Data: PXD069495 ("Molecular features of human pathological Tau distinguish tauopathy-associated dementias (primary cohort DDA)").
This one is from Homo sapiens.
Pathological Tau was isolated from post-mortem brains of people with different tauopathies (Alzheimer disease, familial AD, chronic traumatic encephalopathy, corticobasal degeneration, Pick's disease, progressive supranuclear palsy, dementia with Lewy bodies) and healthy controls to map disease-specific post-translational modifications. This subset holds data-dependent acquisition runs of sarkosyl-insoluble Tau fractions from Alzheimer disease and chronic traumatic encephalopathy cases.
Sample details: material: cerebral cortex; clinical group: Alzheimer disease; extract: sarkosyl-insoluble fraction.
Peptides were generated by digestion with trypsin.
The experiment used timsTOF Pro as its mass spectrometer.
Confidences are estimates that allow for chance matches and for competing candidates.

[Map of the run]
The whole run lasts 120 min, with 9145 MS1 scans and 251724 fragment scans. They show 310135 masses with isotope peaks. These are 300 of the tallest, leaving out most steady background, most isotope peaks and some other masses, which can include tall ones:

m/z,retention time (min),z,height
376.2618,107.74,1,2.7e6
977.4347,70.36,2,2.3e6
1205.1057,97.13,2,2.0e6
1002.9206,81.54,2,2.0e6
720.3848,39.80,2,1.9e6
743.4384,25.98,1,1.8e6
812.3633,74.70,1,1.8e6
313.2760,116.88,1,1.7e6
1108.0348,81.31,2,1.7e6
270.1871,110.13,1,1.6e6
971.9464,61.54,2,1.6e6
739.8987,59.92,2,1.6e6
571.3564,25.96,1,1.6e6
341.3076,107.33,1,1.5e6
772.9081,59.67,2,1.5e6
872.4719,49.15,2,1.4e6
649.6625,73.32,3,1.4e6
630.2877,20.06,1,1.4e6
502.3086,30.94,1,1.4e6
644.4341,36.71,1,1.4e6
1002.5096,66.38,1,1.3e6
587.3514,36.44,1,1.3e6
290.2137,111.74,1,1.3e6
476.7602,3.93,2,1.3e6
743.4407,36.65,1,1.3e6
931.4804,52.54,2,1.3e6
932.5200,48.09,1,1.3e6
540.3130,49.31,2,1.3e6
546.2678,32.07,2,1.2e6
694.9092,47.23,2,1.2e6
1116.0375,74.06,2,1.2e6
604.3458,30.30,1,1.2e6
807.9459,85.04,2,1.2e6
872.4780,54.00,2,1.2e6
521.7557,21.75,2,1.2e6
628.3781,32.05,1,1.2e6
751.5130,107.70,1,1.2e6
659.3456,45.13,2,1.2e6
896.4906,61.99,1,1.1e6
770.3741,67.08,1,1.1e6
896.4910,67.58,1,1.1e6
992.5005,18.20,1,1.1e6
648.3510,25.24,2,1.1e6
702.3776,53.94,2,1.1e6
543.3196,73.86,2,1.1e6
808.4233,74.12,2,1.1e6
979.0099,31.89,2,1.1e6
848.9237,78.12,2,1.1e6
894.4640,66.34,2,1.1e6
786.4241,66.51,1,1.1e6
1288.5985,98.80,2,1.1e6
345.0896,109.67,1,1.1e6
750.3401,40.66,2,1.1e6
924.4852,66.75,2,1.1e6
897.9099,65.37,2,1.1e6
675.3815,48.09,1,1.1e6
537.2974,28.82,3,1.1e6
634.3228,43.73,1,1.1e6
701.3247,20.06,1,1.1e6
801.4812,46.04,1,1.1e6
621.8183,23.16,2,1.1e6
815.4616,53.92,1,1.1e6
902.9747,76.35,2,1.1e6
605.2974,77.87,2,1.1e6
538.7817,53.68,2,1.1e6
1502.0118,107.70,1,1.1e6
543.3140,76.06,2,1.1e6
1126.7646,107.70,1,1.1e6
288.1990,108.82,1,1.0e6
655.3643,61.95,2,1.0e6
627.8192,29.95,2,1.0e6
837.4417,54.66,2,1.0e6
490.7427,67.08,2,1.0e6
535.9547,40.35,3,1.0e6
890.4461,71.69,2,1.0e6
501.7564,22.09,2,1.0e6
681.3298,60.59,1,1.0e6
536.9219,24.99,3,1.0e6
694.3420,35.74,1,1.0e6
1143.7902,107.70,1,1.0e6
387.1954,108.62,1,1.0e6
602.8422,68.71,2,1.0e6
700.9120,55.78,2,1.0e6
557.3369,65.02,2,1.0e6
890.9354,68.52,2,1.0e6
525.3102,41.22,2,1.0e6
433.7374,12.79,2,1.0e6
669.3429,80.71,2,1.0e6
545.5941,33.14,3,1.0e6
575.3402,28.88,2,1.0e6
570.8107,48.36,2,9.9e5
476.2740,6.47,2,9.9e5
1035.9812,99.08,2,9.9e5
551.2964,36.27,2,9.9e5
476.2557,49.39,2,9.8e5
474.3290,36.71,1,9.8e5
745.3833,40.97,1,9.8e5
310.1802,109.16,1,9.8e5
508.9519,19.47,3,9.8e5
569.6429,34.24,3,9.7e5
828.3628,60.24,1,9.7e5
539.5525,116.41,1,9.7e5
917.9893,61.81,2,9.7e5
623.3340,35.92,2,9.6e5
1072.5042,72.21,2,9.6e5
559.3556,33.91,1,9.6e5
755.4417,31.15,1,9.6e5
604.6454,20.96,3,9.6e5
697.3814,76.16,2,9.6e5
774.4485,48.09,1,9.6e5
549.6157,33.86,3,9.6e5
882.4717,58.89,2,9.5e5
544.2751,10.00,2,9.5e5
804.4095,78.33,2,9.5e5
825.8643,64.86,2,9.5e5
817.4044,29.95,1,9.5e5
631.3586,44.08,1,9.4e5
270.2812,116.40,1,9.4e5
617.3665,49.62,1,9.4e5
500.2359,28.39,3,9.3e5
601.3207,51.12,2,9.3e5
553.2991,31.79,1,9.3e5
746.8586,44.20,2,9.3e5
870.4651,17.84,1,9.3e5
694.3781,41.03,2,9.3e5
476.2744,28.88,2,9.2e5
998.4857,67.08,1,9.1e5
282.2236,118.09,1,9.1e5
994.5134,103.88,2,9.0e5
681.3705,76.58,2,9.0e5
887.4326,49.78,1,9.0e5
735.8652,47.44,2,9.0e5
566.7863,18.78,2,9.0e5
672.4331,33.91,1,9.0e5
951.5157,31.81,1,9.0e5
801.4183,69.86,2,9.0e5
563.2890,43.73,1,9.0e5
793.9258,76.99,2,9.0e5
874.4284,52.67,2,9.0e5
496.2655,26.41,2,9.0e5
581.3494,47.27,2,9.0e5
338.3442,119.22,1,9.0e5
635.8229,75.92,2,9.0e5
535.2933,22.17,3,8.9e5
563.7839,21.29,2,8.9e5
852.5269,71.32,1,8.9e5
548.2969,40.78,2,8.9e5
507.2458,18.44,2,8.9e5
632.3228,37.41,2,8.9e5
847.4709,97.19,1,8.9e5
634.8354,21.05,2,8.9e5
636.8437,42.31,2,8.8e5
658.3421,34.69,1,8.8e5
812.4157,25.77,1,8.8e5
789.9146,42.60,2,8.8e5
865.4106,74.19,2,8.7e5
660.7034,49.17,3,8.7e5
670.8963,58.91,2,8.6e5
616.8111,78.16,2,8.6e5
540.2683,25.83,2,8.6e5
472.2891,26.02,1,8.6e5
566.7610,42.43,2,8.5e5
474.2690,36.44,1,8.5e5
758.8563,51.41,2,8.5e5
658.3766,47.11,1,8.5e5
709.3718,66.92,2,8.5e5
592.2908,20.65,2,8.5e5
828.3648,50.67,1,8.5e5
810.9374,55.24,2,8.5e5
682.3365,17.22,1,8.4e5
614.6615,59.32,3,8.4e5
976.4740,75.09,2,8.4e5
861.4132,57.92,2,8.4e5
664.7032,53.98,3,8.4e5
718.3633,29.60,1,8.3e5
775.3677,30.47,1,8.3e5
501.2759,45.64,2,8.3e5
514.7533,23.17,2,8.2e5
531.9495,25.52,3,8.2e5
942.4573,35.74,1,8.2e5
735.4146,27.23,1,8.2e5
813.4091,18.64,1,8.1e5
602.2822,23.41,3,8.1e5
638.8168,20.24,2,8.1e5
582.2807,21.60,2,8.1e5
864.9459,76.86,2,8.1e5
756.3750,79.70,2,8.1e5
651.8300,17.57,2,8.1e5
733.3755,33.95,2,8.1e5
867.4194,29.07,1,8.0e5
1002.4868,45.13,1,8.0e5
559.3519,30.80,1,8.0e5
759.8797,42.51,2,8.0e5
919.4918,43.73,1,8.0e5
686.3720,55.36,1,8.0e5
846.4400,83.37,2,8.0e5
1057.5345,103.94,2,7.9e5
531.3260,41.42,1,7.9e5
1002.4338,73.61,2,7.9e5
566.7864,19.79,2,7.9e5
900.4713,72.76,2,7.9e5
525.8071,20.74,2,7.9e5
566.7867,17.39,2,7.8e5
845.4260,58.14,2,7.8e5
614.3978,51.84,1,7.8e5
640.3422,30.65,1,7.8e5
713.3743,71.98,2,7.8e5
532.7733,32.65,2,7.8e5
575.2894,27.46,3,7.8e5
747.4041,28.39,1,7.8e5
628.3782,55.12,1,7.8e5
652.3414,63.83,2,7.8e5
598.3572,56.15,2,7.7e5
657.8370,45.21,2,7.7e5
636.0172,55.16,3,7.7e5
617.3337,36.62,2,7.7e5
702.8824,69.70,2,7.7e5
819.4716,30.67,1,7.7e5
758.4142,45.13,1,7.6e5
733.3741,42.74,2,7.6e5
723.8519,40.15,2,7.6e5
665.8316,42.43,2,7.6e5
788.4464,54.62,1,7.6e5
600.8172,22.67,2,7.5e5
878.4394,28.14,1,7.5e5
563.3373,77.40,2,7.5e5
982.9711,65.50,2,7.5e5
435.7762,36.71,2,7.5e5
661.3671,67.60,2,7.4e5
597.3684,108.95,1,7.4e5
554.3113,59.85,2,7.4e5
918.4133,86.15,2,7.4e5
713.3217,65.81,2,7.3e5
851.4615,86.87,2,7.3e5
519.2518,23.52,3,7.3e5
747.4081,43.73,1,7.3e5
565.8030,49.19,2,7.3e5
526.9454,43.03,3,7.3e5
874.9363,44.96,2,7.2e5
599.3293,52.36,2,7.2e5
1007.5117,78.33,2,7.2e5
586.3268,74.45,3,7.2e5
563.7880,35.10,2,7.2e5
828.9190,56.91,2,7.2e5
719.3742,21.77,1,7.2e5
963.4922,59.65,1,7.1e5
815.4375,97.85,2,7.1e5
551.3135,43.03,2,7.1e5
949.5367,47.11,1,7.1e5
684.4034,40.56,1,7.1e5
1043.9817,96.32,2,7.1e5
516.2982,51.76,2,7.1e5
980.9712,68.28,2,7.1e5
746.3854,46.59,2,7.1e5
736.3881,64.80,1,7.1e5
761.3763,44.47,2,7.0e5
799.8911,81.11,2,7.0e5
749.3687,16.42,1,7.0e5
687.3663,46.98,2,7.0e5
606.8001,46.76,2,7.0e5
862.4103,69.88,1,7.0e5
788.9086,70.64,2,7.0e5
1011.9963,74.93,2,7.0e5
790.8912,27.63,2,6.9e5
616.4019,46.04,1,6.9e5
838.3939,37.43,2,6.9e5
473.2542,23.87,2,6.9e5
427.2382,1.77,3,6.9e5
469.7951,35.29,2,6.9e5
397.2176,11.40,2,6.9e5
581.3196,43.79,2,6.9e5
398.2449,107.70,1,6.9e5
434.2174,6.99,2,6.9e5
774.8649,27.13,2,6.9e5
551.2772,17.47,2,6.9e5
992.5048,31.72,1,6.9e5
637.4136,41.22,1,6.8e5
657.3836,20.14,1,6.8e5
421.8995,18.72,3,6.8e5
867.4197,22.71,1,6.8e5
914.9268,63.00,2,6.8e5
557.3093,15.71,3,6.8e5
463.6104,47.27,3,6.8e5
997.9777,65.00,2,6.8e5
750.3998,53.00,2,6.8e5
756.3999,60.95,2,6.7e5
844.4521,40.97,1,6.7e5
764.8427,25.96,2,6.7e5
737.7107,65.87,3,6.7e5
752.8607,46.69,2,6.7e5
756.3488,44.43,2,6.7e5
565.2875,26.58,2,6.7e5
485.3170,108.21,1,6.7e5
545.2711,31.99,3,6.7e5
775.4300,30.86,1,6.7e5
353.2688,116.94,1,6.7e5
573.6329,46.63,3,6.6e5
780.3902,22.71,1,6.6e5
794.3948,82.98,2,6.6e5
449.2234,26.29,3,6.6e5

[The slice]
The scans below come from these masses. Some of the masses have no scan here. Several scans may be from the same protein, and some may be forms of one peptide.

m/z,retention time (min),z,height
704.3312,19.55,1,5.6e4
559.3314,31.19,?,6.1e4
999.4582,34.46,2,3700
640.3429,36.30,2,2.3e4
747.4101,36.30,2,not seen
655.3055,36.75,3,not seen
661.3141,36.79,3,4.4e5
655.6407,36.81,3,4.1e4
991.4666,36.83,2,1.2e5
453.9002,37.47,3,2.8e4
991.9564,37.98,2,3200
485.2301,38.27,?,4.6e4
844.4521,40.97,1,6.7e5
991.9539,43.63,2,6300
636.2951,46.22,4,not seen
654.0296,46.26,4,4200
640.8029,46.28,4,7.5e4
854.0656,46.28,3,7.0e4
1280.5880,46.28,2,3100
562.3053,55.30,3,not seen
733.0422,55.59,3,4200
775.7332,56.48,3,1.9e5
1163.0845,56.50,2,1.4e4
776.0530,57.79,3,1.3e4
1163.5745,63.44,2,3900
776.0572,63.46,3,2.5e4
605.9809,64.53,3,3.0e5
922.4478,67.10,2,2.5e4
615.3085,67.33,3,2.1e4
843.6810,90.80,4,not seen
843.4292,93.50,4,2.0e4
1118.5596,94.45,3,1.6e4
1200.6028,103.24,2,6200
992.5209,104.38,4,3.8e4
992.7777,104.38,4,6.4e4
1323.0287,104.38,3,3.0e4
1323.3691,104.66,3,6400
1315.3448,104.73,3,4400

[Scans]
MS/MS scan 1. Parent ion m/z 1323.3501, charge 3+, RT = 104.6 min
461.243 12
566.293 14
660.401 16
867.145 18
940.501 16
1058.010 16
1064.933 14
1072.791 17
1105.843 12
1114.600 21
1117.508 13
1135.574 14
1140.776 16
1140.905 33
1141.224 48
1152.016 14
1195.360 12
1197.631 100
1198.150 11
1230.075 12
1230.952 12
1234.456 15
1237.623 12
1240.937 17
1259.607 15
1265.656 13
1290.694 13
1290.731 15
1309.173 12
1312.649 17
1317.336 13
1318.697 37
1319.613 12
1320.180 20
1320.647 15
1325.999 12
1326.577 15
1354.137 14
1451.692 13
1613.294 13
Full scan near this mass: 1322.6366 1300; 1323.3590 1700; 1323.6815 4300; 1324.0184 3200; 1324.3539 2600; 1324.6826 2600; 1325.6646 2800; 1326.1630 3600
Ranking:
- FVDVLGLEEESLGSVPAPAC(+71.04)ALLLLFPLTAQHEN(+0.98)FR (15%)
- QTLFRYQGHVGASLIVGGVDLTGPQLYGVHPHGSYSR selected as M+1 (5%)
- FVDVLGLEEESLGSVPAPAC(+71.04)ALLLLFPLTAQ(+0.98)HENFR (5%)
- something unlisted (75%)
Protein: Ubiquitin carboxyl-terminal hydrolase isozyme L1 (UCHL1, P09936), if the peptide is right
Explained peaks for the first candidate: 461.243 (b4), 1197.631 (y21++), 1290.694 (y23++), 1317.336 (precursor-H2O+++)

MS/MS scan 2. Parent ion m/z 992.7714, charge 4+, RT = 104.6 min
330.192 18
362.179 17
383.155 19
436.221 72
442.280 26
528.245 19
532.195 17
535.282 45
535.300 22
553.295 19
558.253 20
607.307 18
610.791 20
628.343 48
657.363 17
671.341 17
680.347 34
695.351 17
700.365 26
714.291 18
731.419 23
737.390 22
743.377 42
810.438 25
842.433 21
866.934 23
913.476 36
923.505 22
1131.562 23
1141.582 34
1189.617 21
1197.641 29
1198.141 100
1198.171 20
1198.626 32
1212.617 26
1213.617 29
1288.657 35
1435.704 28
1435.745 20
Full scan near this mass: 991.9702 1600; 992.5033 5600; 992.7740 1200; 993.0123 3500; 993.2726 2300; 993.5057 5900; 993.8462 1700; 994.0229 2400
Ranking:
- FVDVLGLEEESLGSVPAPAC(+71.04)ALLLLFPLTAQHEN(+0.98)FR (20%)
- FVDVLGLEEESLGSVPAPAC(+71.04)ALLLLFPLTAQ(+0.98)HENFR (10%)
- something unlisted (70%)
Protein: Ubiquitin carboxyl-terminal hydrolase isozyme L1 (UCHL1, P09936), if the peptide is right
Explained peaks for the first candidate: 362.179 (b3), 607.307 (y10++), 737.390 (y12++), 1131.562 (b10), 1197.641 (y21++), 1213.617 (y10)

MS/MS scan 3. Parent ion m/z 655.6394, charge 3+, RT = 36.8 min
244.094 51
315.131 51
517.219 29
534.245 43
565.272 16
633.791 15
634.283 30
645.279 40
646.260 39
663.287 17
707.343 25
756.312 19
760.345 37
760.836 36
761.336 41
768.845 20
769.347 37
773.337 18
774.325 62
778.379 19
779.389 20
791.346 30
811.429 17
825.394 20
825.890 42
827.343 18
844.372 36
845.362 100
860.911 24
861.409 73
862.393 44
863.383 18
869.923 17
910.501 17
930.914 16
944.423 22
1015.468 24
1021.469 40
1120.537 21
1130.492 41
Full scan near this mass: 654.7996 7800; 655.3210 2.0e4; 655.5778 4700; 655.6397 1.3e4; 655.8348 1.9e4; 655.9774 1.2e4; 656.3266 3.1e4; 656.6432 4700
Ranking: no peptide assigned

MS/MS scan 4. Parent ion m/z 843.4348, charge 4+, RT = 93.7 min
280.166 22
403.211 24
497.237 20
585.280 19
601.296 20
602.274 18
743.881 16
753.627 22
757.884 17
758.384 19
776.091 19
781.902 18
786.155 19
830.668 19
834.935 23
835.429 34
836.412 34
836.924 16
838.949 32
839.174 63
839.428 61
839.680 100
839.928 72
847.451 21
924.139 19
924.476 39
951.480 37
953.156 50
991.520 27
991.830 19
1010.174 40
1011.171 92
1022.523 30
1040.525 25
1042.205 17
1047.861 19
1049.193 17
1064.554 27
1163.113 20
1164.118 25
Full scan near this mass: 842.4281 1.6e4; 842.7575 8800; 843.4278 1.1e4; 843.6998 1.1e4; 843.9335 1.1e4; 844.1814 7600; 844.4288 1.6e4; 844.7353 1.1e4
Ranking:
- QTIGNSC(+71.04)GTIGLIHAVANNQDKLGFEDGSVLK (60%)
- something unlisted (40%)
Protein: Ubiquitin carboxyl-terminal hydrolase isozyme L1 (UCHL1, P09936), if the peptide is right
Explained peaks: 497.237 (b5-NH3), 601.296 (b6), 757.884 (y29++++), 786.155 (y30++++), 839.174 (precursor-NH3++++), 839.428 (precursor-NH3++++ iso1), 839.680 (precursor-NH3++++ iso2), 839.928 (precursor-NH3++++ iso3), 924.139 (y26+++), 924.476 (y26+++ iso1), 951.480 (y9), 953.156 (y27+++), 1010.174 (y29+++), 1047.861 (y30+++), 1064.554 (y10), 1163.113 (y22++)

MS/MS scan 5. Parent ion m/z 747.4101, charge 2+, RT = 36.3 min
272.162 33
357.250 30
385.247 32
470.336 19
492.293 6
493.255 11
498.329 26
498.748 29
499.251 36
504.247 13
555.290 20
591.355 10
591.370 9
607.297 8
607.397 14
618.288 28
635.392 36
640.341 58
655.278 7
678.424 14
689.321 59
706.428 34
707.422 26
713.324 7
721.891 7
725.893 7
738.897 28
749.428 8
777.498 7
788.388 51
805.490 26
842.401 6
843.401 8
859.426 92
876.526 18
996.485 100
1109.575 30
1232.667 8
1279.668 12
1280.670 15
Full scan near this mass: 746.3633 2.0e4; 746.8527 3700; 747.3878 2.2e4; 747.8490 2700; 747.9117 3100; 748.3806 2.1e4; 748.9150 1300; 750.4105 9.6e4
Ranking:
- TIGLIHAVANNQDK (99%)
Protein: Ubiquitin carboxyl-terminal hydrolase isozyme L1 (UCHL1, P09936)
Explained peaks: 272.162 (b3), 357.250 (a4), 385.247 (b4), 470.336 (a5), 498.329 (b5), 498.748 (y9++), 499.251 (y9++ iso1), 504.247 (y4), 555.290 (y10++), 607.397 (a6), 618.288 (y5), 635.392 (b6), 640.341 (y12++), 689.321 (y6), 706.428 (b7), 738.897 (precursor-NH3++), 777.498 (a8), 788.388 (y7), 805.490 (b8), 842.401 (y8-NH3), 859.426 (y8), 876.526 (b9), 996.485 (y9), 1109.575 (y10), 1232.667 (b12), 1279.668 (y12), 1280.670 (y12 iso1)

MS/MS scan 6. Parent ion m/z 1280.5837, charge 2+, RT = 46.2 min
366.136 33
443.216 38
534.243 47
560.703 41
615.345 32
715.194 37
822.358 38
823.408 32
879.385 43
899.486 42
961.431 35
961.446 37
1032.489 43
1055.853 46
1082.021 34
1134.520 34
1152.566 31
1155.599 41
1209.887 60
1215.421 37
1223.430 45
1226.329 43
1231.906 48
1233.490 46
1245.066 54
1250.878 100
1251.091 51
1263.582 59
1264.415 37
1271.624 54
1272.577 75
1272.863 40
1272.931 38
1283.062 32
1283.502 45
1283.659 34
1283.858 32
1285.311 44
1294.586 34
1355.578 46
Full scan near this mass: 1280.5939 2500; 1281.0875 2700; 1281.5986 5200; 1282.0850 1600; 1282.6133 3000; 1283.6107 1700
Ranking:
- C(+71.04)FEKNEAIQAAHDAVAQEGQC(+71.04)R (60%)
- something unlisted (40%)
Protein: Ubiquitin carboxyl-terminal hydrolase isozyme L1 (UCHL1, P09936), if the peptide is right
Explained peaks: 534.243 (y4), 961.446 (y8), 1032.489 (y9), 1134.520 (b9)

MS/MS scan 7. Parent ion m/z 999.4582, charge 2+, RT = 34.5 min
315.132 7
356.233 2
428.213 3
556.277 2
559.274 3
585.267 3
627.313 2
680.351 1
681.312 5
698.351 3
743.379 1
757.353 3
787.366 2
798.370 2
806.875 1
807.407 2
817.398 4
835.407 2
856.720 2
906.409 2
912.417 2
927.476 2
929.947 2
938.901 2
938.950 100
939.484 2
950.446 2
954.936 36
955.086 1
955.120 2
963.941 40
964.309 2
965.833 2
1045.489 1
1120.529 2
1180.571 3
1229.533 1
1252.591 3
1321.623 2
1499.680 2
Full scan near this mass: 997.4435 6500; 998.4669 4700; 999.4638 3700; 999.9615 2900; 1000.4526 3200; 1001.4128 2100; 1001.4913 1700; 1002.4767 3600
Ranking: no peptide assigned

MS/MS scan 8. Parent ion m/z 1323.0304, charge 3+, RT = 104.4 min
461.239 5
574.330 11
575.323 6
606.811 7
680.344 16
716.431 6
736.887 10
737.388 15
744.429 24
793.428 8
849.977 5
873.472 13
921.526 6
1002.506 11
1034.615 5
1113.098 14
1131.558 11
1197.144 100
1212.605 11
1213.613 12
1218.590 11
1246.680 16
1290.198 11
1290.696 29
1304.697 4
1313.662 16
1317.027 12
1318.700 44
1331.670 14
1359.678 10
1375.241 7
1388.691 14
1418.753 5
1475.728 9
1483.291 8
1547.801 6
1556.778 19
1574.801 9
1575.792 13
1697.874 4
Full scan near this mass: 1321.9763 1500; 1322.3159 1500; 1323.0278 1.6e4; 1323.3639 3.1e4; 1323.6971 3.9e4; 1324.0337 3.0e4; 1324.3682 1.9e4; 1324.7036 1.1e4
Ranking:
- FVDVLGLEEESLGSVPAPAC(+71.04)ALLLLFPLTAQHENFR (90%)
Protein: Ubiquitin carboxyl-terminal hydrolase isozyme L1 (UCHL1, P09936)
Explained peaks: 461.239 (b4), 574.330 (b5), 606.811 (y10++), 680.344 (y11++), 716.431 (a7), 736.887 (y12++), 737.388 (y12++ iso1), 744.429 (b7), 793.428 (y13++), 849.977 (y14++), 873.472 (b8), 1002.506 (b9), 1113.098 (y19++), 1131.558 (b10), 1197.144 (y21++), 1212.605 (y10), 1213.613 (y10 iso1), 1218.590 (b11), 1246.680 (y22++), 1290.198 (y23++), 1290.696 (y23++ iso1), 1313.662 (b12-H2O), 1317.027 (precursor-H2O+++), 1318.700 (y24++), 1331.670 (b12), 1359.678 (y11), 1375.241 (y25++), 1388.691 (b13), 1418.753 (y26++), 1475.728 (b14), 1483.291 (y27++), 1547.801 (y28++), 1556.778 (b15-H2O), 1574.801 (b15), 1575.792 (b15 iso1)

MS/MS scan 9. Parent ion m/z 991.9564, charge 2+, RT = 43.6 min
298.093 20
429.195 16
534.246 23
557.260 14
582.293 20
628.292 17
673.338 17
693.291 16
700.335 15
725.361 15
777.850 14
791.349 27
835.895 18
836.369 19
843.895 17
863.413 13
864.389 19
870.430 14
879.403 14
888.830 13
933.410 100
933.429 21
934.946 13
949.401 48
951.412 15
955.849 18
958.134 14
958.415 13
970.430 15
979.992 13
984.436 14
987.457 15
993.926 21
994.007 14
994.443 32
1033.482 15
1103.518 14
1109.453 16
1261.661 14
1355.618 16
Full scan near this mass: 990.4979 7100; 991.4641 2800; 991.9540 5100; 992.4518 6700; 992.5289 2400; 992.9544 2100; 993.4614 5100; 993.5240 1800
Ranking:
- N(+0.98)EAIQAAHDAVAQEGQC(+71.04)R (50%)
- something unlisted (50%)
Protein: Ubiquitin carboxyl-terminal hydrolase isozyme L1 (UCHL1, P09936), if the peptide is right
Explained peaks: 429.195 (b4), 534.246 (y4), 557.260 (b5), 628.292 (b6), 777.850 (y14++), 791.349 (y6), 933.410 (b9-H2O), 951.412 (b9), 1103.518 (b11-H2O), 1355.618 (y12)

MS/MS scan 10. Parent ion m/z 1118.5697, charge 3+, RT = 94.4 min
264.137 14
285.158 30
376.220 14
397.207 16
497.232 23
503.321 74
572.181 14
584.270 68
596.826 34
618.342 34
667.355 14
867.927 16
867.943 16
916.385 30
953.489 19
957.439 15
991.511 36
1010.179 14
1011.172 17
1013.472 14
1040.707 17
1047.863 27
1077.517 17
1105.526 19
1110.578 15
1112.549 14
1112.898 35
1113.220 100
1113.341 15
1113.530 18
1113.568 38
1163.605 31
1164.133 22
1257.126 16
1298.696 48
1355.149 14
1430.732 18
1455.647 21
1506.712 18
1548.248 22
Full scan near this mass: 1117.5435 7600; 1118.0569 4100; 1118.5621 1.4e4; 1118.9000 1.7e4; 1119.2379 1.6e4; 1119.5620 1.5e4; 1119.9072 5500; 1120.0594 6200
Ranking:
- (-17.03)-QTIGNSC(+71.04)GTIGLIHAVANNQDKLGFEDGSVLK (90%)
Protein: Ubiquitin carboxyl-terminal hydrolase isozyme L1 (UCHL1, P09936)
Explained peaks: 285.158 (internal-IGN), 497.232 (b5), 503.321 (y5), 584.270 (b6), 596.826 (y11++), 618.342 (y6), 867.943 (y16++), 916.385 (b9), 1010.179 (y29+++), 1112.549 (precursor-H2O+++), 1112.898 (precursor-NH3+++), 1298.696 (y25++)

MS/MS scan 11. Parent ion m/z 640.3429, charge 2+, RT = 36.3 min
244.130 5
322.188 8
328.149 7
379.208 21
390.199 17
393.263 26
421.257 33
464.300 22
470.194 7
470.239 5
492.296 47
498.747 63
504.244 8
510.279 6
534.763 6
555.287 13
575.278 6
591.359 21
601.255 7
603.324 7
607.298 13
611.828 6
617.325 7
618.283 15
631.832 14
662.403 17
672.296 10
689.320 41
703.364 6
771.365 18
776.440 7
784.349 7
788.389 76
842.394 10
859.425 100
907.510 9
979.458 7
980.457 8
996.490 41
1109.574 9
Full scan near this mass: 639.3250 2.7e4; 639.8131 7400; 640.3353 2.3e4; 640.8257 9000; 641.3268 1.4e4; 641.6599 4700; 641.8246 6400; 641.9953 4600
Against scan 5, the neutral mass is about 214.13 Da lighter. Shared peaks include that scan's y5, y6, y7, y8, y9, y9++, y10 and y10++. Moved by the same mass: that scan's b6 to 421.257 (b4 here), b7 to 492.296 (b5 here), b8 to 591.359 (b6 here), b9 to 662.403 (b7 here).
Ranking:
- GLIHAVANNQDK (99%)
Protein: Ubiquitin carboxyl-terminal hydrolase isozyme L1 (UCHL1, P09936)
Explained peaks: 244.130 (y2-H2O), 322.188 (internal-IHA), 379.208 (internal-HAVA), 390.199 (y3), 393.263 (a4), 421.257 (b4), 464.300 (a5), 492.296 (b5), 498.747 (y9++), 504.244 (y4), 555.287 (y10++), 591.359 (b6), 601.255 (y5-NH3), 603.324 (y11-NH3++), 611.828 (y11++), 618.283 (y5), 631.832 (precursor-NH3++), 662.403 (b7), 672.296 (y6-NH3), 689.320 (y6), 771.365 (y7-NH3), 776.440 (b8), 788.389 (y7), 842.394 (y8-NH3), 859.425 (y8), 979.458 (y9-NH3), 980.457 (y9-NH3 iso1), 996.490 (y9), 1109.574 (y10)

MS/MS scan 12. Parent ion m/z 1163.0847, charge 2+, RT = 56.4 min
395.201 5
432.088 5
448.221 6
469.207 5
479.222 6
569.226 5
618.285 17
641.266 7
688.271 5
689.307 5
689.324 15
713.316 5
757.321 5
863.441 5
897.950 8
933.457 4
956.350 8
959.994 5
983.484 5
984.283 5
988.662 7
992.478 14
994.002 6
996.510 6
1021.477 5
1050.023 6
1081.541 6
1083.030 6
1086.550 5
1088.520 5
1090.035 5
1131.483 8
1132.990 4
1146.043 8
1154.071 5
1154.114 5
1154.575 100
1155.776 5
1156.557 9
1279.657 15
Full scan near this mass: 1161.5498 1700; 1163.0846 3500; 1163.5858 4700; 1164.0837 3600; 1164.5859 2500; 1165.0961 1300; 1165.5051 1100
Against scan 5, this peptide measures about 831.35 Da heavier. Recurring here: that scan's y5, y6 and y12.
Ranking:
- QTIGNSC(+71.04)GTIGLIHAVANNQDK (60%)
- something unlisted (40%)
Protein: Ubiquitin carboxyl-terminal hydrolase isozyme L1 (UCHL1, P09936), if the peptide is right
Explained peaks: 618.285 (y5), 689.324 (y6), 757.321 (b7-H2O), 897.950 (y17-NH3++), 959.994 (b19-NH3++), 983.484 (y19-NH3++), 1090.035 (b21++), 1154.071 (precursor-H2O++), 1154.575 (precursor-NH3++), 1279.657 (y12)

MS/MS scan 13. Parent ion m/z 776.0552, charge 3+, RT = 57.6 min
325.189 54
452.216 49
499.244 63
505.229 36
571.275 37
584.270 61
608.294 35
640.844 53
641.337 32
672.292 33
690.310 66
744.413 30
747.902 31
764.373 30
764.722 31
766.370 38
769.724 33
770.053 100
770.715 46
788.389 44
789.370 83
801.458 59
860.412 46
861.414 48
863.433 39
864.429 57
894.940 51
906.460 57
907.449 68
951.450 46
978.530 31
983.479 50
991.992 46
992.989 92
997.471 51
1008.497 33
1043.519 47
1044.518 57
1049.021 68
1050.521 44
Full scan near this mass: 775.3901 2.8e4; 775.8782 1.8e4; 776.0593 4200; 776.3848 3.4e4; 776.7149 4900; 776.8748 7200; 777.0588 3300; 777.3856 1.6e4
Ranking:
- QTIGNSC(+71.04)GTIGLIHAVANN(+0.98)QDK (60%)
- QTIGNSC(+71.04)GTIGLIHAVANNQ(+0.98)DK (15%)
- QTIGNSC(+71.04)GTIGLIHAVAN(+0.98)NQDK (10%)
- something unlisted (15%)
Protein: Ubiquitin carboxyl-terminal hydrolase isozyme L1 (UCHL1, P09936)
Explained peaks for the first candidate: 325.189 (b3-H2O), 499.244 (y9++), 505.229 (y4), 584.270 (b6-NH3), 640.844 (y12++), 672.292 (y6-H2O), 690.310 (y6), 747.902 (y14++), 770.053 (precursor-H2O+++), 789.370 (y7), 860.412 (y8), 861.414 (y8 iso1), 863.433 (y16++), 983.479 (y19-H2O++), 997.471 (y9), 1049.021 (y20++)

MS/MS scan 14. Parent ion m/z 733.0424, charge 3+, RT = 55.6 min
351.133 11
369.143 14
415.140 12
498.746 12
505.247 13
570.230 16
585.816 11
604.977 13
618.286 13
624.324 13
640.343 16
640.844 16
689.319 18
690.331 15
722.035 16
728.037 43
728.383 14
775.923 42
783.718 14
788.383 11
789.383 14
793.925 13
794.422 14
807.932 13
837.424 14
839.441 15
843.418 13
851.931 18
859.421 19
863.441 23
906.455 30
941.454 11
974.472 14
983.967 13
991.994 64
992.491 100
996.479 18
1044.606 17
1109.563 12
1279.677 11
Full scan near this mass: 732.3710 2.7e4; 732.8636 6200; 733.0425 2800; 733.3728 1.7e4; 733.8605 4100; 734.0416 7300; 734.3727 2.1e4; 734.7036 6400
Compared with scan 5, this peptide measures about 703.30 Da heavier. The peaks in common include scan 5's y6, y7, y8, y9, y9++, y10, y12 and y12++.
Ranking:
- TIGNSC(+71.04)GTIGLIHAVANNQDK (99%)
Protein: Ubiquitin carboxyl-terminal hydrolase isozyme L1 (UCHL1, P09936)
Explained peaks: 498.746 (y9++), 618.286 (y5), 640.343 (y12++), 640.844 (y12++ iso1), 689.319 (y6), 775.923 (y15++), 788.383 (y7), 859.421 (y8), 906.455 (y17++), 991.994 (y19++), 992.491 (y19++ iso1), 996.479 (y9), 1109.563 (y10), 1279.677 (y12)

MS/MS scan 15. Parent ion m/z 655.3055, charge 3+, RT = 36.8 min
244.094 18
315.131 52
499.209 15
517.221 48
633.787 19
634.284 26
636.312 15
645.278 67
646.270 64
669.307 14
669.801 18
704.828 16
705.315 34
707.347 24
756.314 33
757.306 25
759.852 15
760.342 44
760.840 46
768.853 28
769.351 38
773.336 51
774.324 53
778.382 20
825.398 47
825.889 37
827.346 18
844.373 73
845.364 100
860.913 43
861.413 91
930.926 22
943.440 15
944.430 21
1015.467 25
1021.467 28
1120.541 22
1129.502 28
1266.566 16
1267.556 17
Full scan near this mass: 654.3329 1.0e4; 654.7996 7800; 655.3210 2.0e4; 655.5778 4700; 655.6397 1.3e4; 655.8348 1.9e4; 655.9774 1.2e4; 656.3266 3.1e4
Ranking:
- NEAIQAAHDAVAQE(-18.01)GQC(+71.04)R (80%)
- something unlisted (20%)
Protein: Ubiquitin carboxyl-terminal hydrolase isozyme L1 (UCHL1, P09936), if the peptide is right
Explained peaks: 244.094 (b2), 315.131 (b3), 517.221 (y4-NH3), 633.787 (y11++), 634.284 (y11++ iso1), 645.278 (y5), 669.307 (y12++), 704.828 (y13++), 756.314 (y6-NH3), 759.852 (y14-H2O++), 760.342 (y14-NH3++), 760.840 (y14-NH3++ iso1), 768.853 (y14++), 769.351 (y14++ iso1), 773.336 (y6), 825.398 (y15++), 827.346 (y7-NH3), 844.373 (y7), 860.913 (y16++), 943.440 (y8), 1021.467 (b10), 1120.541 (b11), 1129.502 (y10), 1266.566 (y11)

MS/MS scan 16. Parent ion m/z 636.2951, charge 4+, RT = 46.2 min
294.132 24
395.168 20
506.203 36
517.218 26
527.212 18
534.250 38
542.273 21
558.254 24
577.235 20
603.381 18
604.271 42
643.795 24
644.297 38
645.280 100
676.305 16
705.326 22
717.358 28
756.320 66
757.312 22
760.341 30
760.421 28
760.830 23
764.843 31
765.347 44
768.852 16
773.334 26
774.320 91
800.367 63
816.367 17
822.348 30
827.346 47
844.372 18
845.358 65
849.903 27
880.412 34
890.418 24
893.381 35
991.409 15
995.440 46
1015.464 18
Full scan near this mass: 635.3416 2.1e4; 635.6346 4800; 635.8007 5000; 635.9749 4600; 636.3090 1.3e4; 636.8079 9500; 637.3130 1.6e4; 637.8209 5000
Ranking:
- C(+71.04)FEKNEAIQAAHDAVAQE(-18.01)GQC(+71.04)R (40%)
- something unlisted (60%)
Protein: Ubiquitin carboxyl-terminal hydrolase isozyme L1 (UCHL1, P09936), if the peptide is right
Explained peaks: 294.132 (a2), 395.168 (internal-AAHD), 517.218 (y4-NH3), 534.250 (y4), 645.280 (y5), 756.320 (y6-NH3), 760.341 (y14-NH3++), 764.843 (b13++), 765.347 (b13++ iso1), 768.852 (y14++), 773.334 (y6), 800.367 (b14++), 822.348 (b6), 827.346 (y7-NH3), 844.372 (y7), 849.903 (b15++), 893.381 (b7)

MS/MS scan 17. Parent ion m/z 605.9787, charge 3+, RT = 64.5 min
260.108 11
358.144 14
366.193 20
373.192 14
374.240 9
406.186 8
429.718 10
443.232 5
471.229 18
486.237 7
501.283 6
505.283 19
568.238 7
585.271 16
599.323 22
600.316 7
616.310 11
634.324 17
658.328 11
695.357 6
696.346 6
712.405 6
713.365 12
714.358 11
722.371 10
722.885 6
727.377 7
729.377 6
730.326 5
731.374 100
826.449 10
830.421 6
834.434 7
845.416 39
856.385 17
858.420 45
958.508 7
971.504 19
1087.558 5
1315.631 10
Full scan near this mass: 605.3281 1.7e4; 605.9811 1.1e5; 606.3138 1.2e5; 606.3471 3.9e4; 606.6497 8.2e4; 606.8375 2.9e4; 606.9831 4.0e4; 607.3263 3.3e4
Ranking:
- MQLKPMEINPEMLNK (99%)
Protein: Ubiquitin carboxyl-terminal hydrolase isozyme L1 (UCHL1, P09936)
Explained peaks: 260.108 (b2), 358.144 (internal-PME), 366.193 (y6++), 373.192 (b3), 374.240 (y3), 429.718 (b7++), 471.229 (internal-PMEI), 486.237 (internal-KPME), 501.283 (b4), 505.283 (y4), 585.271 (internal-PMEIN), 616.310 (y5-H2O), 634.324 (y5), 658.328 (y11++), 713.365 (y6-H2O), 714.358 (y6-NH3), 722.371 (y12++), 729.377 (b6), 731.374 (y6), 834.434 (y14-NH3++), 845.416 (y7), 858.420 (b7), 958.508 (y8), 971.504 (b8), 1087.558 (y9), 1315.631 (y11)

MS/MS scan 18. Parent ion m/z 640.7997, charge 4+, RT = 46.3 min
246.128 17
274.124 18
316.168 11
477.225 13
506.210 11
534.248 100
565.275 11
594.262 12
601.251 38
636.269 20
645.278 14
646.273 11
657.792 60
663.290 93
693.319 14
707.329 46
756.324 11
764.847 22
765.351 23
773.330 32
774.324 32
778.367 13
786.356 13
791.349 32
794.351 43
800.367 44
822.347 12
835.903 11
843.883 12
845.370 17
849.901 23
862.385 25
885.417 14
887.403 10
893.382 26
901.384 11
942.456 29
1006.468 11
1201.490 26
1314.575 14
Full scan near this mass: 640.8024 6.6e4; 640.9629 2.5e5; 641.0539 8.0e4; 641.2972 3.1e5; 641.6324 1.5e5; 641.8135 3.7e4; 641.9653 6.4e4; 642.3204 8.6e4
Ranking:
- C(+71.04)FEKNEAIQAAHDAVAQEGQC(+71.04)R (99%)
Protein: Ubiquitin carboxyl-terminal hydrolase isozyme L1 (UCHL1, P09936)
Explained peaks: 477.225 (y3), 534.248 (y4), 645.278 (y5-H2O), 663.290 (y5), 707.329 (b12++), 764.847 (b13++), 765.351 (b13++ iso1), 773.330 (y6-H2O), 774.324 (y6-NH3), 791.349 (y6), 794.351 (a6), 800.367 (b14++), 822.347 (b6), 849.901 (b15++), 862.385 (y7), 885.417 (b16++), 893.382 (b7), 1006.468 (b8)
Probably co-isolated: FSVC(+71.04)VLGDQQHC(+71.04)DEAK, charge 3, m/z 640.96; its peaks: 636.269 (y5), 901.384 (y7), 1201.490 (y10), 1314.575 (y11)

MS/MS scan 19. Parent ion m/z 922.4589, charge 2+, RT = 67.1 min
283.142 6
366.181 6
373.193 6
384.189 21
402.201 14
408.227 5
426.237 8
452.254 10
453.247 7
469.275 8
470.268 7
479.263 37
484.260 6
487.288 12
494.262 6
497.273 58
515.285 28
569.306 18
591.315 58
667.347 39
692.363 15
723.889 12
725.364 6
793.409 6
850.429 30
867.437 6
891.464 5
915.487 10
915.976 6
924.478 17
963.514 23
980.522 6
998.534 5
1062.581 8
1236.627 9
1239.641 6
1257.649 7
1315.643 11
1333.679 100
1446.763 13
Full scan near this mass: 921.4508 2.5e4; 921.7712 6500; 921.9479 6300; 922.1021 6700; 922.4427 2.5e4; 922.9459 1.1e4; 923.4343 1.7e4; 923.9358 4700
Ranking:
- MQLKPMEINPEMLNK(+27.99) (35%)
- something unlisted (65%)
Protein: Ubiquitin carboxyl-terminal hydrolase isozyme L1 (UCHL1, P09936), if the peptide is right
Explained peaks: 373.193 (b3), 484.260 (b4-NH3)

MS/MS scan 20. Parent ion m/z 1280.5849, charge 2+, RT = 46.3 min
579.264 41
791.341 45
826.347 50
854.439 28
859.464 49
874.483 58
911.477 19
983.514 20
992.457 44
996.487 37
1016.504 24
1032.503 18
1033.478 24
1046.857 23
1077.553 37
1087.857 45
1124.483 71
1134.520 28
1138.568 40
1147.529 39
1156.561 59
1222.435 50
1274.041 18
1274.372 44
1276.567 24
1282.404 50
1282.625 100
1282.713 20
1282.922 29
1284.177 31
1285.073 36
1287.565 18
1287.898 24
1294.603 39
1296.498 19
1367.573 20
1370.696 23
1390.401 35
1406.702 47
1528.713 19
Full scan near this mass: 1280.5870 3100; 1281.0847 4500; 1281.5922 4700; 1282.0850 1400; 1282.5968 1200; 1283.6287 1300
Ranking:
- C(+71.04)FEKNEAIQAAHDAVAQEGQC(+71.04)R (60%)
- something unlisted (40%)
Protein: Ubiquitin carboxyl-terminal hydrolase isozyme L1 (UCHL1, P09936), if the peptide is right
Explained peaks: 579.264 (b4), 791.341 (y6), 1032.503 (y9), 1033.478 (b19-H2O++), 1134.520 (b9), 1147.529 (y10), 1528.713 (b13)

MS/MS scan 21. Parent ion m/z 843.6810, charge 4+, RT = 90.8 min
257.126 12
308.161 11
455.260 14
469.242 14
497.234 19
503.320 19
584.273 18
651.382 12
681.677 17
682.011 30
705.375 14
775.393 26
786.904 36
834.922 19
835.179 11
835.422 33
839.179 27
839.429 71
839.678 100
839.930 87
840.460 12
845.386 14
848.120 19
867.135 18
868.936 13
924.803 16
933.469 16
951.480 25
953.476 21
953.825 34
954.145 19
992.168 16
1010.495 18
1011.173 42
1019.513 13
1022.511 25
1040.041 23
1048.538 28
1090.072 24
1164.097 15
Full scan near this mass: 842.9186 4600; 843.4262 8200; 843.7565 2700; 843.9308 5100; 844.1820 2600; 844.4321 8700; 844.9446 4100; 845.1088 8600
Ranking:
- QTIGNSC(+71.04)GTIGLIHAVAN(+0.98)NQDKLGFEDGSVLK (40%)
- QTIGNSC(+71.04)GTIGLIHAVANN(+0.98)QDKLGFEDGSVLK (5%)
- something unlisted (55%)
Protein: Ubiquitin carboxyl-terminal hydrolase isozyme L1 (UCHL1, P09936), if the peptide is right
Explained peaks for the first candidate: 497.234 (b5-NH3), 503.320 (y5), 584.273 (b6-NH3), 681.677 (y19+++), 682.011 (y19+++ iso1), 775.393 (y14++), 839.179 (precursor-H2O++++), 839.429 (precursor-NH3++++), 839.678 (precursor-NH3++++ iso1), 839.930 (precursor-NH3++++ iso2), 933.469 (y9-H2O), 951.480 (y9), 953.476 (y18++), 1010.495 (y29+++)

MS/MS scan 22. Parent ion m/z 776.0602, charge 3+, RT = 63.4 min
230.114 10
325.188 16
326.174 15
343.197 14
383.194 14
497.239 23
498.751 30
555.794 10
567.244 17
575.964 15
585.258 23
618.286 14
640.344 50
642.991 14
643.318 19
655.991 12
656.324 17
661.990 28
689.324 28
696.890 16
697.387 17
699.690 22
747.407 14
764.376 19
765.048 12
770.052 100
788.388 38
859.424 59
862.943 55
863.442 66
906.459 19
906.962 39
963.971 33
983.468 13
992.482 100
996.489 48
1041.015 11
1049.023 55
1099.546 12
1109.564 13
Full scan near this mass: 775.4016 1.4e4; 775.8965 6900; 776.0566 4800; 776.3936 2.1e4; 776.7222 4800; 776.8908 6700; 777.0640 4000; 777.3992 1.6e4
Against scan 14, this peptide measures about 129.05 Da heavier. Shared peaks include that scan's y6, y7, y8, y9, y9++, y10, y12++ and y17++.
Ranking:
- QTIGN(+0.98)SC(+71.04)GTIGLIHAVANNQDK (98%)
Protein: Ubiquitin carboxyl-terminal hydrolase isozyme L1 (UCHL1, P09936)
Explained peaks: 230.114 (b2), 325.188 (b3-H2O), 326.174 (b3-NH3), 343.197 (b3), 383.194 (b4-NH3), 497.239 (b5-H2O), 498.751 (y9++), 585.258 (b6-NH3), 618.286 (y5), 640.344 (y12++), 661.990 (y19+++), 689.324 (y6), 696.890 (y13++), 697.387 (y13++ iso1), 699.690 (y20+++), 747.407 (y14++), 770.052 (precursor-H2O+++), 788.388 (y7), 859.424 (y8), 862.943 (y16++), 863.442 (y16++ iso1), 906.459 (y17++), 906.962 (y17++ iso1), 963.971 (y18++), 983.468 (y19-H2O++), 992.482 (y19++), 996.489 (y9), 1049.023 (y20++), 1099.546 (y21++), 1109.564 (y10)

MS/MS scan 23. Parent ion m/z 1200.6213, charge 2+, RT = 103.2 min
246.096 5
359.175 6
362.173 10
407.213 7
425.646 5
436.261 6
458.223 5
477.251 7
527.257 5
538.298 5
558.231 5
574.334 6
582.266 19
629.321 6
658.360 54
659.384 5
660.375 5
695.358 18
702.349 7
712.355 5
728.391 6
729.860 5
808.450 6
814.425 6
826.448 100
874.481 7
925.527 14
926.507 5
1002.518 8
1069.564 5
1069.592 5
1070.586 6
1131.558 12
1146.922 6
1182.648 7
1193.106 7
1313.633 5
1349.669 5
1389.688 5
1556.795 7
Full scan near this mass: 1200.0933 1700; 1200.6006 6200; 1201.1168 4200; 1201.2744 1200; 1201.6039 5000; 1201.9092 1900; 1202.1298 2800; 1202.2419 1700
Compared with scan 8, this peptide measures about 1566.84 Da lighter. Shared peaks include that scan's b5, b9 and b10.
Ranking:
- FVDVLGLEEESLGSVPAPAC(+71.04)ALL (90%)
Protein: Ubiquitin carboxyl-terminal hydrolase isozyme L1 (UCHL1, P09936)
Explained peaks: 359.175 (internal-C(+71.04)AL), 362.173 (b3), 574.334 (b5), 658.360 (y6), 826.448 (y8), 925.527 (y9), 1002.518 (b9), 1069.564 (y11), 1131.558 (b10), 1182.648 (y12), 1556.795 (b15-H2O)

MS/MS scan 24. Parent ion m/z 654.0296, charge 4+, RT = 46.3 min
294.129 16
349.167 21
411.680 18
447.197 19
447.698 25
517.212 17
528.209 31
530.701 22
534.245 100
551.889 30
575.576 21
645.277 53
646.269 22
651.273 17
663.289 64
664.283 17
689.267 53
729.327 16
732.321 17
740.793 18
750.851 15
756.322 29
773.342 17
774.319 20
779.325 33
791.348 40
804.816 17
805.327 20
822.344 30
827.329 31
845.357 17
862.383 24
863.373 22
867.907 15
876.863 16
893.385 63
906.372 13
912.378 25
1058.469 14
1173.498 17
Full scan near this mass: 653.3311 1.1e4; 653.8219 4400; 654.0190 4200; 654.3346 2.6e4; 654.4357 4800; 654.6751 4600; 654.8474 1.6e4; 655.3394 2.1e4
Ranking:
- C(+71.04)FEKNEAIQAAHDAVAQEGQC(+71.04)R and an iron(III) ion in place of three protons (+52.911 Da), position not fixed by the fragments (40%)
- something unlisted (60%)
Protein: Ubiquitin carboxyl-terminal hydrolase isozyme L1 (UCHL1, P09936), if the peptide is right
Explained peaks: 294.129 (a2), 349.167 (y2), 411.680 (b6++), 447.197 (b7++), 517.212 (y4-NH3), 534.245 (y4), 645.277 (y5-H2O), 646.269 (y5-NH3), 663.289 (y5), 773.342 (y6-H2O), 774.319 (y6-NH3), 791.348 (y6), 805.327 (b6-NH3), 822.344 (b6), 845.357 (y7-NH3), 862.383 (y7), 893.385 (b7)

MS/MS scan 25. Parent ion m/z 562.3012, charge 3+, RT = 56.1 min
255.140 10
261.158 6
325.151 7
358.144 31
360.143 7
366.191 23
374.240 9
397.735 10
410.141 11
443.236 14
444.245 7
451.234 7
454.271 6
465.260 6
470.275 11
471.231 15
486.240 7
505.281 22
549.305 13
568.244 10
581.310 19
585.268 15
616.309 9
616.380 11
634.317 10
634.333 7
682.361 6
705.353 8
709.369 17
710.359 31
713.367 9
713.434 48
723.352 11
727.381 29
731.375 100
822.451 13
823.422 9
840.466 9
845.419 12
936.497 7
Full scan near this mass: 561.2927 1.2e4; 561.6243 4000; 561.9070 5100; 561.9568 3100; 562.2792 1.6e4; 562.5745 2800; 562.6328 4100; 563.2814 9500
Relative to scan 17, this peptide measures about 131.03 Da lighter. Shared peaks include scan 17's y3, y4, y5, y6, y6++ and y7. Moved by the same mass: scan 17's b7 to 727.381 (b6 here), b8 to 840.466 (b7 here).
Ranking:
- QLKPMEINPEMLNK (99%)
Protein: Ubiquitin carboxyl-terminal hydrolase isozyme L1 (UCHL1, P09936)
Explained peaks: 261.158 (y2), 358.144 (internal-PME), 366.191 (y6++), 374.240 (y3), 471.231 (internal-PMEI), 486.240 (internal-KPME), 505.281 (y4), 581.310 (b5-NH3), 585.268 (internal-PMEIN), 616.309 (y5-H2O), 634.317 (y5), 709.369 (b6-H2O), 710.359 (b6-NH3), 713.367 (y6-H2O), 727.381 (b6), 731.375 (y6), 822.451 (b7-H2O), 840.466 (b7), 845.419 (y7), 936.497 (b8-H2O)

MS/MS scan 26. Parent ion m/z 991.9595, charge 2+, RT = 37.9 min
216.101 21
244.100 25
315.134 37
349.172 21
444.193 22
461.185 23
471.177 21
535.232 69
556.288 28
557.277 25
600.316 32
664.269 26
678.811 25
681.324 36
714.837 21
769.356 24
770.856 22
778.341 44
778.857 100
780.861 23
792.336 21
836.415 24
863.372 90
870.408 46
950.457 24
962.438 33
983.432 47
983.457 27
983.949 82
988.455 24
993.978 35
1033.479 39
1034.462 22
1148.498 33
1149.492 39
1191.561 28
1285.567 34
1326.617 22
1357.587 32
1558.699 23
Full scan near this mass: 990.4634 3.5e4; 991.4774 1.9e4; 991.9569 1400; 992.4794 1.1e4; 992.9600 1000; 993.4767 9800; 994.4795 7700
Ranking:
- NEAIQAAHDAVAQEGQ(+0.98)C(+71.04)R (98%)
Protein: Ubiquitin carboxyl-terminal hydrolase isozyme L1 (UCHL1, P09936)
Explained peaks: 216.101 (a2), 315.134 (b3), 349.172 (y2), 461.185 (y3-NH3), 535.232 (y4), 664.269 (y5), 678.811 (y12++), 681.324 (b7-NH3), 769.356 (y14-H2O++), 778.341 (y14++), 792.336 (y6), 863.372 (y7), 870.408 (y16++), 962.438 (y8), 983.432 (precursor-NH3++), 1033.479 (y9), 1148.498 (y10), 1149.492 (y10 iso1), 1191.561 (b12), 1285.567 (y11)

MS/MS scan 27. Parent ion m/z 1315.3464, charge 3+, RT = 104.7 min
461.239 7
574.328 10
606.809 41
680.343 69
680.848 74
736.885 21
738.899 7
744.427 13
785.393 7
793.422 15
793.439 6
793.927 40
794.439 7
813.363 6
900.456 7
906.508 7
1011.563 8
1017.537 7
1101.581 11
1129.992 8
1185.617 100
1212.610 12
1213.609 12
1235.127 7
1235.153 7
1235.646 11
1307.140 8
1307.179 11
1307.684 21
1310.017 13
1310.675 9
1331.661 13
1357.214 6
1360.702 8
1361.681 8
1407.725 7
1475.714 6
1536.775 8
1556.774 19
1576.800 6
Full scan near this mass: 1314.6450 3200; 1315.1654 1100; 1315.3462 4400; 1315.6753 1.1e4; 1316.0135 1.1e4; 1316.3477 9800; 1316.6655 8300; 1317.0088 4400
Ranking:
- FVDVLGLEEESLGSVPAPAC(+47.98)ALLLLFPLTAQHENFR (35%)
- something unlisted (65%)
Protein: Ubiquitin carboxyl-terminal hydrolase isozyme L1 (UCHL1, P09936), if the peptide is right
Explained peaks: 461.239 (b4), 574.328 (b5), 606.809 (y10++), 680.343 (y11++), 680.848 (y11++ iso1), 736.885 (y12++), 744.427 (b7), 793.422 (y13++), 813.363 (y6-NH3), 906.508 (y15++), 1017.537 (y17++), 1101.581 (y19++), 1185.617 (y21++), 1212.610 (y10), 1213.609 (y10 iso1), 1235.153 (y22++), 1235.646 (y22++ iso1), 1307.179 (y24++), 1307.684 (y24++ iso1), 1331.661 (b12), 1475.714 (b14), 1556.774 (b15-H2O)

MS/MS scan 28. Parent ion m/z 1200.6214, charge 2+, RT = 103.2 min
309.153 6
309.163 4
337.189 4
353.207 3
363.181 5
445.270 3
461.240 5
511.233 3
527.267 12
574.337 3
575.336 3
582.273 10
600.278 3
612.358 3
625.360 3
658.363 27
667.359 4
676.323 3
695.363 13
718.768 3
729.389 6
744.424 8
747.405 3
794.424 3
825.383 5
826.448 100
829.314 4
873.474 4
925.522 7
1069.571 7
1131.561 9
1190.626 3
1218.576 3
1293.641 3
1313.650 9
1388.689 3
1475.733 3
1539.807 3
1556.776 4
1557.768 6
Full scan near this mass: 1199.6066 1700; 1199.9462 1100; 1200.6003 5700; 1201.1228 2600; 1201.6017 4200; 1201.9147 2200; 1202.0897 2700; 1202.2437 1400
The same precursor as scan 23 and at about the same time. Recurring here: scan 23's b10, y6, y8, y9 and y11.
Ranking:
- FVDVLGLEEESLGSVPAPAC(+71.04)ALL (99%)
Protein: Ubiquitin carboxyl-terminal hydrolase isozyme L1 (UCHL1, P09936)
Explained peaks: 337.189 (internal-PAPA), 461.240 (b4), 511.233 (internal-PAPAC(+71.04)), 527.267 (internal-PAC(+71.04)AL), 582.273 (internal-PAPAC(+71.04)A), 658.363 (y6), 729.389 (y7), 744.424 (b7), 826.448 (y8), 873.474 (b8), 925.522 (y9), 1069.571 (y11), 1131.561 (b10), 1218.576 (b11), 1313.650 (b12-H2O), 1388.689 (b13), 1475.733 (b14), 1556.776 (b15-H2O), 1557.768 (b15-H2O iso1)

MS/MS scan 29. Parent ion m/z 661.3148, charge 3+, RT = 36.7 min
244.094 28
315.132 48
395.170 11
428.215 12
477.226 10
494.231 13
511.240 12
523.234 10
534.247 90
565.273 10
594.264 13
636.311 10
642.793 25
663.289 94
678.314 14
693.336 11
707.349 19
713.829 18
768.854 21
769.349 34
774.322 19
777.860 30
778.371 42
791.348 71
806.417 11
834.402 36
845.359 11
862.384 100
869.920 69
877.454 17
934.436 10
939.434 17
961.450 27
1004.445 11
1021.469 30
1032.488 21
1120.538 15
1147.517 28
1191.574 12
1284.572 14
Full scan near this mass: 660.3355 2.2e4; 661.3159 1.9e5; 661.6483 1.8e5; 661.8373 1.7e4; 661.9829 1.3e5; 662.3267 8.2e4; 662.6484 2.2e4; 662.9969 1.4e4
Compared with scan 26, this peptide measures about 0.98 Da lighter. Recurring here: that scan's b3 and b12. Moved by the same mass: scan 26's y4 to 534.247, y5 to 663.289, y6 to 791.348, y7 to 862.384, y8 to 961.450.
Ranking:
- NEAIQAAHDAVAQEGQC(+71.04)R (99%)
Protein: Ubiquitin carboxyl-terminal hydrolase isozyme L1 (UCHL1, P09936)
Explained peaks: 244.094 (b2), 315.132 (b3), 395.170 (internal-AAHD), 428.215 (b4), 477.226 (y3), 511.240 (b10++), 534.247 (y4), 642.793 (y11++), 663.289 (y5), 678.314 (y12++), 713.829 (y13++), 768.854 (y14-H2O++), 769.349 (y14-NH3++), 774.322 (y6-NH3), 777.860 (y14++), 791.348 (y6), 834.402 (y15++), 845.359 (y7-NH3), 862.384 (y7), 869.920 (y16++), 934.436 (y17++), 961.450 (y8), 1004.445 (b10-NH3), 1021.469 (b10), 1032.488 (y9), 1120.538 (b11), 1147.517 (y10), 1191.574 (b12), 1284.572 (y11)

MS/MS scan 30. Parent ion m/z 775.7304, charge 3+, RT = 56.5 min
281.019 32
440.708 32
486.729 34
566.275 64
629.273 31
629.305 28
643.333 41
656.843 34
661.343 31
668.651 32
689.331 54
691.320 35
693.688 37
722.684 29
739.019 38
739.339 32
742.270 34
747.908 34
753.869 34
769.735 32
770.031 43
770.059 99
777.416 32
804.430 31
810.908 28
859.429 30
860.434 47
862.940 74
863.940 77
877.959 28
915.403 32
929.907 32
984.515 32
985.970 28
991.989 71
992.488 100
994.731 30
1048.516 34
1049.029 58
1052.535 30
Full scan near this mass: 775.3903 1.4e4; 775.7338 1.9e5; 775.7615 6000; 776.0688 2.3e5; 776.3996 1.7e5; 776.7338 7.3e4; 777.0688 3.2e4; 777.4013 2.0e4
Compared with scan 22, the neutral mass is about 0.99 Da lighter. The peaks in common include scan 22's y6, y8 and y16++. Shifted by that mass, divided by the ion's charge: that scan's y19++ to 991.989, y20++ to 1048.516.
Ranking:
- QTIGNSC(+71.04)GTIGLIHAVANNQDK (60%)
- something unlisted (40%)
Protein: Ubiquitin carboxyl-terminal hydrolase isozyme L1 (UCHL1, P09936), if the peptide is right
Explained peaks: 689.331 (y6), 769.735 (precursor-H2O+++), 770.059 (precursor-NH3+++), 859.429 (y8), 862.940 (y16++), 915.403 (b9-H2O), 991.989 (y19++), 992.488 (y19++ iso1), 1048.516 (y20++)

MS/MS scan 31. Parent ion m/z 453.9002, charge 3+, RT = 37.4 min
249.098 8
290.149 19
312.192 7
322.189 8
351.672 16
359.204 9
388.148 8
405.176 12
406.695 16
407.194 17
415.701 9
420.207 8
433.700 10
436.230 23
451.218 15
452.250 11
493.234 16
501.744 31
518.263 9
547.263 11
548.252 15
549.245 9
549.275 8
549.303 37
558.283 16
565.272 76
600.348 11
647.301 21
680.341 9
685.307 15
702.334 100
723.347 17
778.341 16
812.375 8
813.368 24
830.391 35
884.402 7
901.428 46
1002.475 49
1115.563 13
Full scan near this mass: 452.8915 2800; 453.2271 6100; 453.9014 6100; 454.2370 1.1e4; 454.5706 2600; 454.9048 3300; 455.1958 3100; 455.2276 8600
Ranking:
- FPLTAQHENFR (99%)
Protein: Ubiquitin carboxyl-terminal hydrolase isozyme L1 (UCHL1, P09936)
Explained peaks: 312.192 (internal-PLT), 322.189 (y2), 351.672 (y5++), 406.695 (y6-H2O++), 415.701 (y6++), 436.230 (y3), 451.218 (y7++), 493.234 (y8-NH3++), 501.744 (y8++), 547.263 (y4-H2O), 548.252 (y4-NH3), 549.275 (y9-H2O++), 558.283 (y9++), 565.272 (y4), 680.341 (precursor++), 685.307 (y5-NH3), 702.334 (y5), 812.375 (y6-H2O), 813.368 (y6-NH3), 830.391 (y6), 884.402 (y7-NH3), 901.428 (y7), 1002.475 (y8), 1115.563 (y9)

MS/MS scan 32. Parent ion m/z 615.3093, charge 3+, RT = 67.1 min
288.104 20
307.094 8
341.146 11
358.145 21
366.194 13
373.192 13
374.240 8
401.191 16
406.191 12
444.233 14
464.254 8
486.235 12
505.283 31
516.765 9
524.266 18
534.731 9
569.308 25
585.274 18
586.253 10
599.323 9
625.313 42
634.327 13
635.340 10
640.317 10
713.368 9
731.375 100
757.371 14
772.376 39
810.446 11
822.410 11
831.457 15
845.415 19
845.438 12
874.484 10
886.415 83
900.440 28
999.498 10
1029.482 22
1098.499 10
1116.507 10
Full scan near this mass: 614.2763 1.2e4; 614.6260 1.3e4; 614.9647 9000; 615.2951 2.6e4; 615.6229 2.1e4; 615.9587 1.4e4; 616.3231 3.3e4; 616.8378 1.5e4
Compared with scan 17, this peptide measures about 27.99 Da heavier. Shared peaks include that scan's y3, y4, y5, y6, y6++ and y7. Moved by the same mass: scan 17's b2 to 288.104, b3 to 401.191, b6 to 757.371, b7 to 886.415, b8 to 999.498.
Ranking:
- (+27.99)-MQLKPMEINPEMLNK (85%)
- something unlisted (15%)
Protein: Ubiquitin carboxyl-terminal hydrolase isozyme L1 (UCHL1, P09936)
Explained peaks: 288.104 (b2), 341.146 (internal-NPE), 358.145 (internal-PME), 366.194 (y6++), 373.192 (a3), 374.240 (y3), 401.191 (b3), 486.235 (internal-KPME), 505.283 (y4), 585.274 (internal-PMEIN), 634.327 (y5), 713.368 (y6-H2O), 731.375 (y6), 757.371 (b6), 845.415 (y7), 886.415 (b7), 999.498 (b8)

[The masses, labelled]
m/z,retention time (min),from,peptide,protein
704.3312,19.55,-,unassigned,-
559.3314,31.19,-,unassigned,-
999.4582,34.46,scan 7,unassigned,-
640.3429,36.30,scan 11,GLIHAVANNQDK,UCHL1
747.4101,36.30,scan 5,TIGLIHAVANNQDK,UCHL1
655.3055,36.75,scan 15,NEAIQAAHDAVAQE(-18.01)GQC(+71.04)R (uncertain),"UCHL1, if the peptide is right"
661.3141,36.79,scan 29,NEAIQAAHDAVAQEGQC(+71.04)R,UCHL1
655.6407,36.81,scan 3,unassigned,-
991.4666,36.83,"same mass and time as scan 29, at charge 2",NEAIQAAHDAVAQEGQC(+71.04)R,UCHL1
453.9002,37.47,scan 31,FPLTAQHENFR,UCHL1
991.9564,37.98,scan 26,NEAIQAAHDAVAQEGQ(+0.98)C(+71.04)R,UCHL1
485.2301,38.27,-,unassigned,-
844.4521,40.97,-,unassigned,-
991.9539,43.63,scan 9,N(+0.98)EAIQAAHDAVAQEGQC(+71.04)R (only a guess),"UCHL1, if the peptide is right"
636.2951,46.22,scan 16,C(+71.04)FEKNEAIQAAHDAVAQE(-18.01)GQC(+71.04)R (only a guess),"UCHL1, if the peptide is right"
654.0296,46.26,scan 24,C(+71.04)FEKNEAIQAAHDAVAQEGQC(+71.04)R with an iron(III) ion in place of three protons (+52.911 Da); the site is not settled (only a guess),"UCHL1, if the peptide is right"
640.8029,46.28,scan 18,C(+71.04)FEKNEAIQAAHDAVAQEGQC(+71.04)R,UCHL1
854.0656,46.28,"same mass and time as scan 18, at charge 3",C(+71.04)FEKNEAIQAAHDAVAQEGQC(+71.04)R,UCHL1
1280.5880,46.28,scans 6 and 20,C(+71.04)FEKNEAIQAAHDAVAQEGQC(+71.04)R (uncertain),"UCHL1, if the peptide is right"
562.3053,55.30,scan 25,QLKPMEINPEMLNK,UCHL1
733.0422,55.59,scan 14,TIGNSC(+71.04)GTIGLIHAVANNQDK,UCHL1
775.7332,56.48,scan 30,QTIGNSC(+71.04)GTIGLIHAVANNQDK (uncertain),"UCHL1, if the peptide is right"
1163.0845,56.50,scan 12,QTIGNSC(+71.04)GTIGLIHAVANNQDK (uncertain),"UCHL1, if the peptide is right"
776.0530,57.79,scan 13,QTIGNSC(+71.04)GTIGLIHAVANN(+0.98)QDK (site uncertain),UCHL1
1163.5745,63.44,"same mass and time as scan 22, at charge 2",QTIGN(+0.98)SC(+71.04)GTIGLIHAVANNQDK,UCHL1
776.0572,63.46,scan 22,QTIGN(+0.98)SC(+71.04)GTIGLIHAVANNQDK,UCHL1
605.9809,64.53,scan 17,MQLKPMEINPEMLNK,UCHL1
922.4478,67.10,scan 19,MQLKPMEINPEMLNK(+27.99) (only a guess),"UCHL1, if the peptide is right"
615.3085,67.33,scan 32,(+27.99)-MQLKPMEINPEMLNK,UCHL1
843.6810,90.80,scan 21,QTIGNSC(+71.04)GTIGLIHAVAN(+0.98)NQDKLGFEDGSVLK (only a guess),"UCHL1, if the peptide is right"
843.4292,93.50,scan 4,QTIGNSC(+71.04)GTIGLIHAVANNQDKLGFEDGSVLK (uncertain),"UCHL1, if the peptide is right"
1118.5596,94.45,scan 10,(-17.03)-QTIGNSC(+71.04)GTIGLIHAVANNQDKLGFEDGSVLK,UCHL1
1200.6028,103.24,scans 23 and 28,FVDVLGLEEESLGSVPAPAC(+71.04)ALL,UCHL1
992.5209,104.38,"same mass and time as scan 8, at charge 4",FVDVLGLEEESLGSVPAPAC(+71.04)ALLLLFPLTAQHENFR,UCHL1
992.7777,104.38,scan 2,FVDVLGLEEESLGSVPAPAC(+71.04)ALLLLFPLTAQHEN(+0.98)FR (only a guess),"UCHL1, if the peptide is right"
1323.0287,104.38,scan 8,FVDVLGLEEESLGSVPAPAC(+71.04)ALLLLFPLTAQHENFR,UCHL1
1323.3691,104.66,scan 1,FVDVLGLEEESLGSVPAPAC(+71.04)ALLLLFPLTAQHEN(+0.98)FR (only a guess),"UCHL1, if the peptide is right"
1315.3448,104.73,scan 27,FVDVLGLEEESLGSVPAPAC(+47.98)ALLLLFPLTAQHENFR (only a guess),"UCHL1, if the peptide is right"

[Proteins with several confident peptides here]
- Scans 5, 8, 10, 11, 13, 14, 17, 18, 22, 23, 25, 26, 28, 29, 31 and 32: 12 peptides of Ubiquitin carboxyl-terminal hydrolase isozyme L1 (UCHL1, P09936). These scans cover residues 1-15, 28-63, 84-115 and 132-153 of its 223 residues. Scans 1, 2, 4, 6, 9, 12, 15, 16, 19, 20, 21, 24, 27 and 30 may belong here too.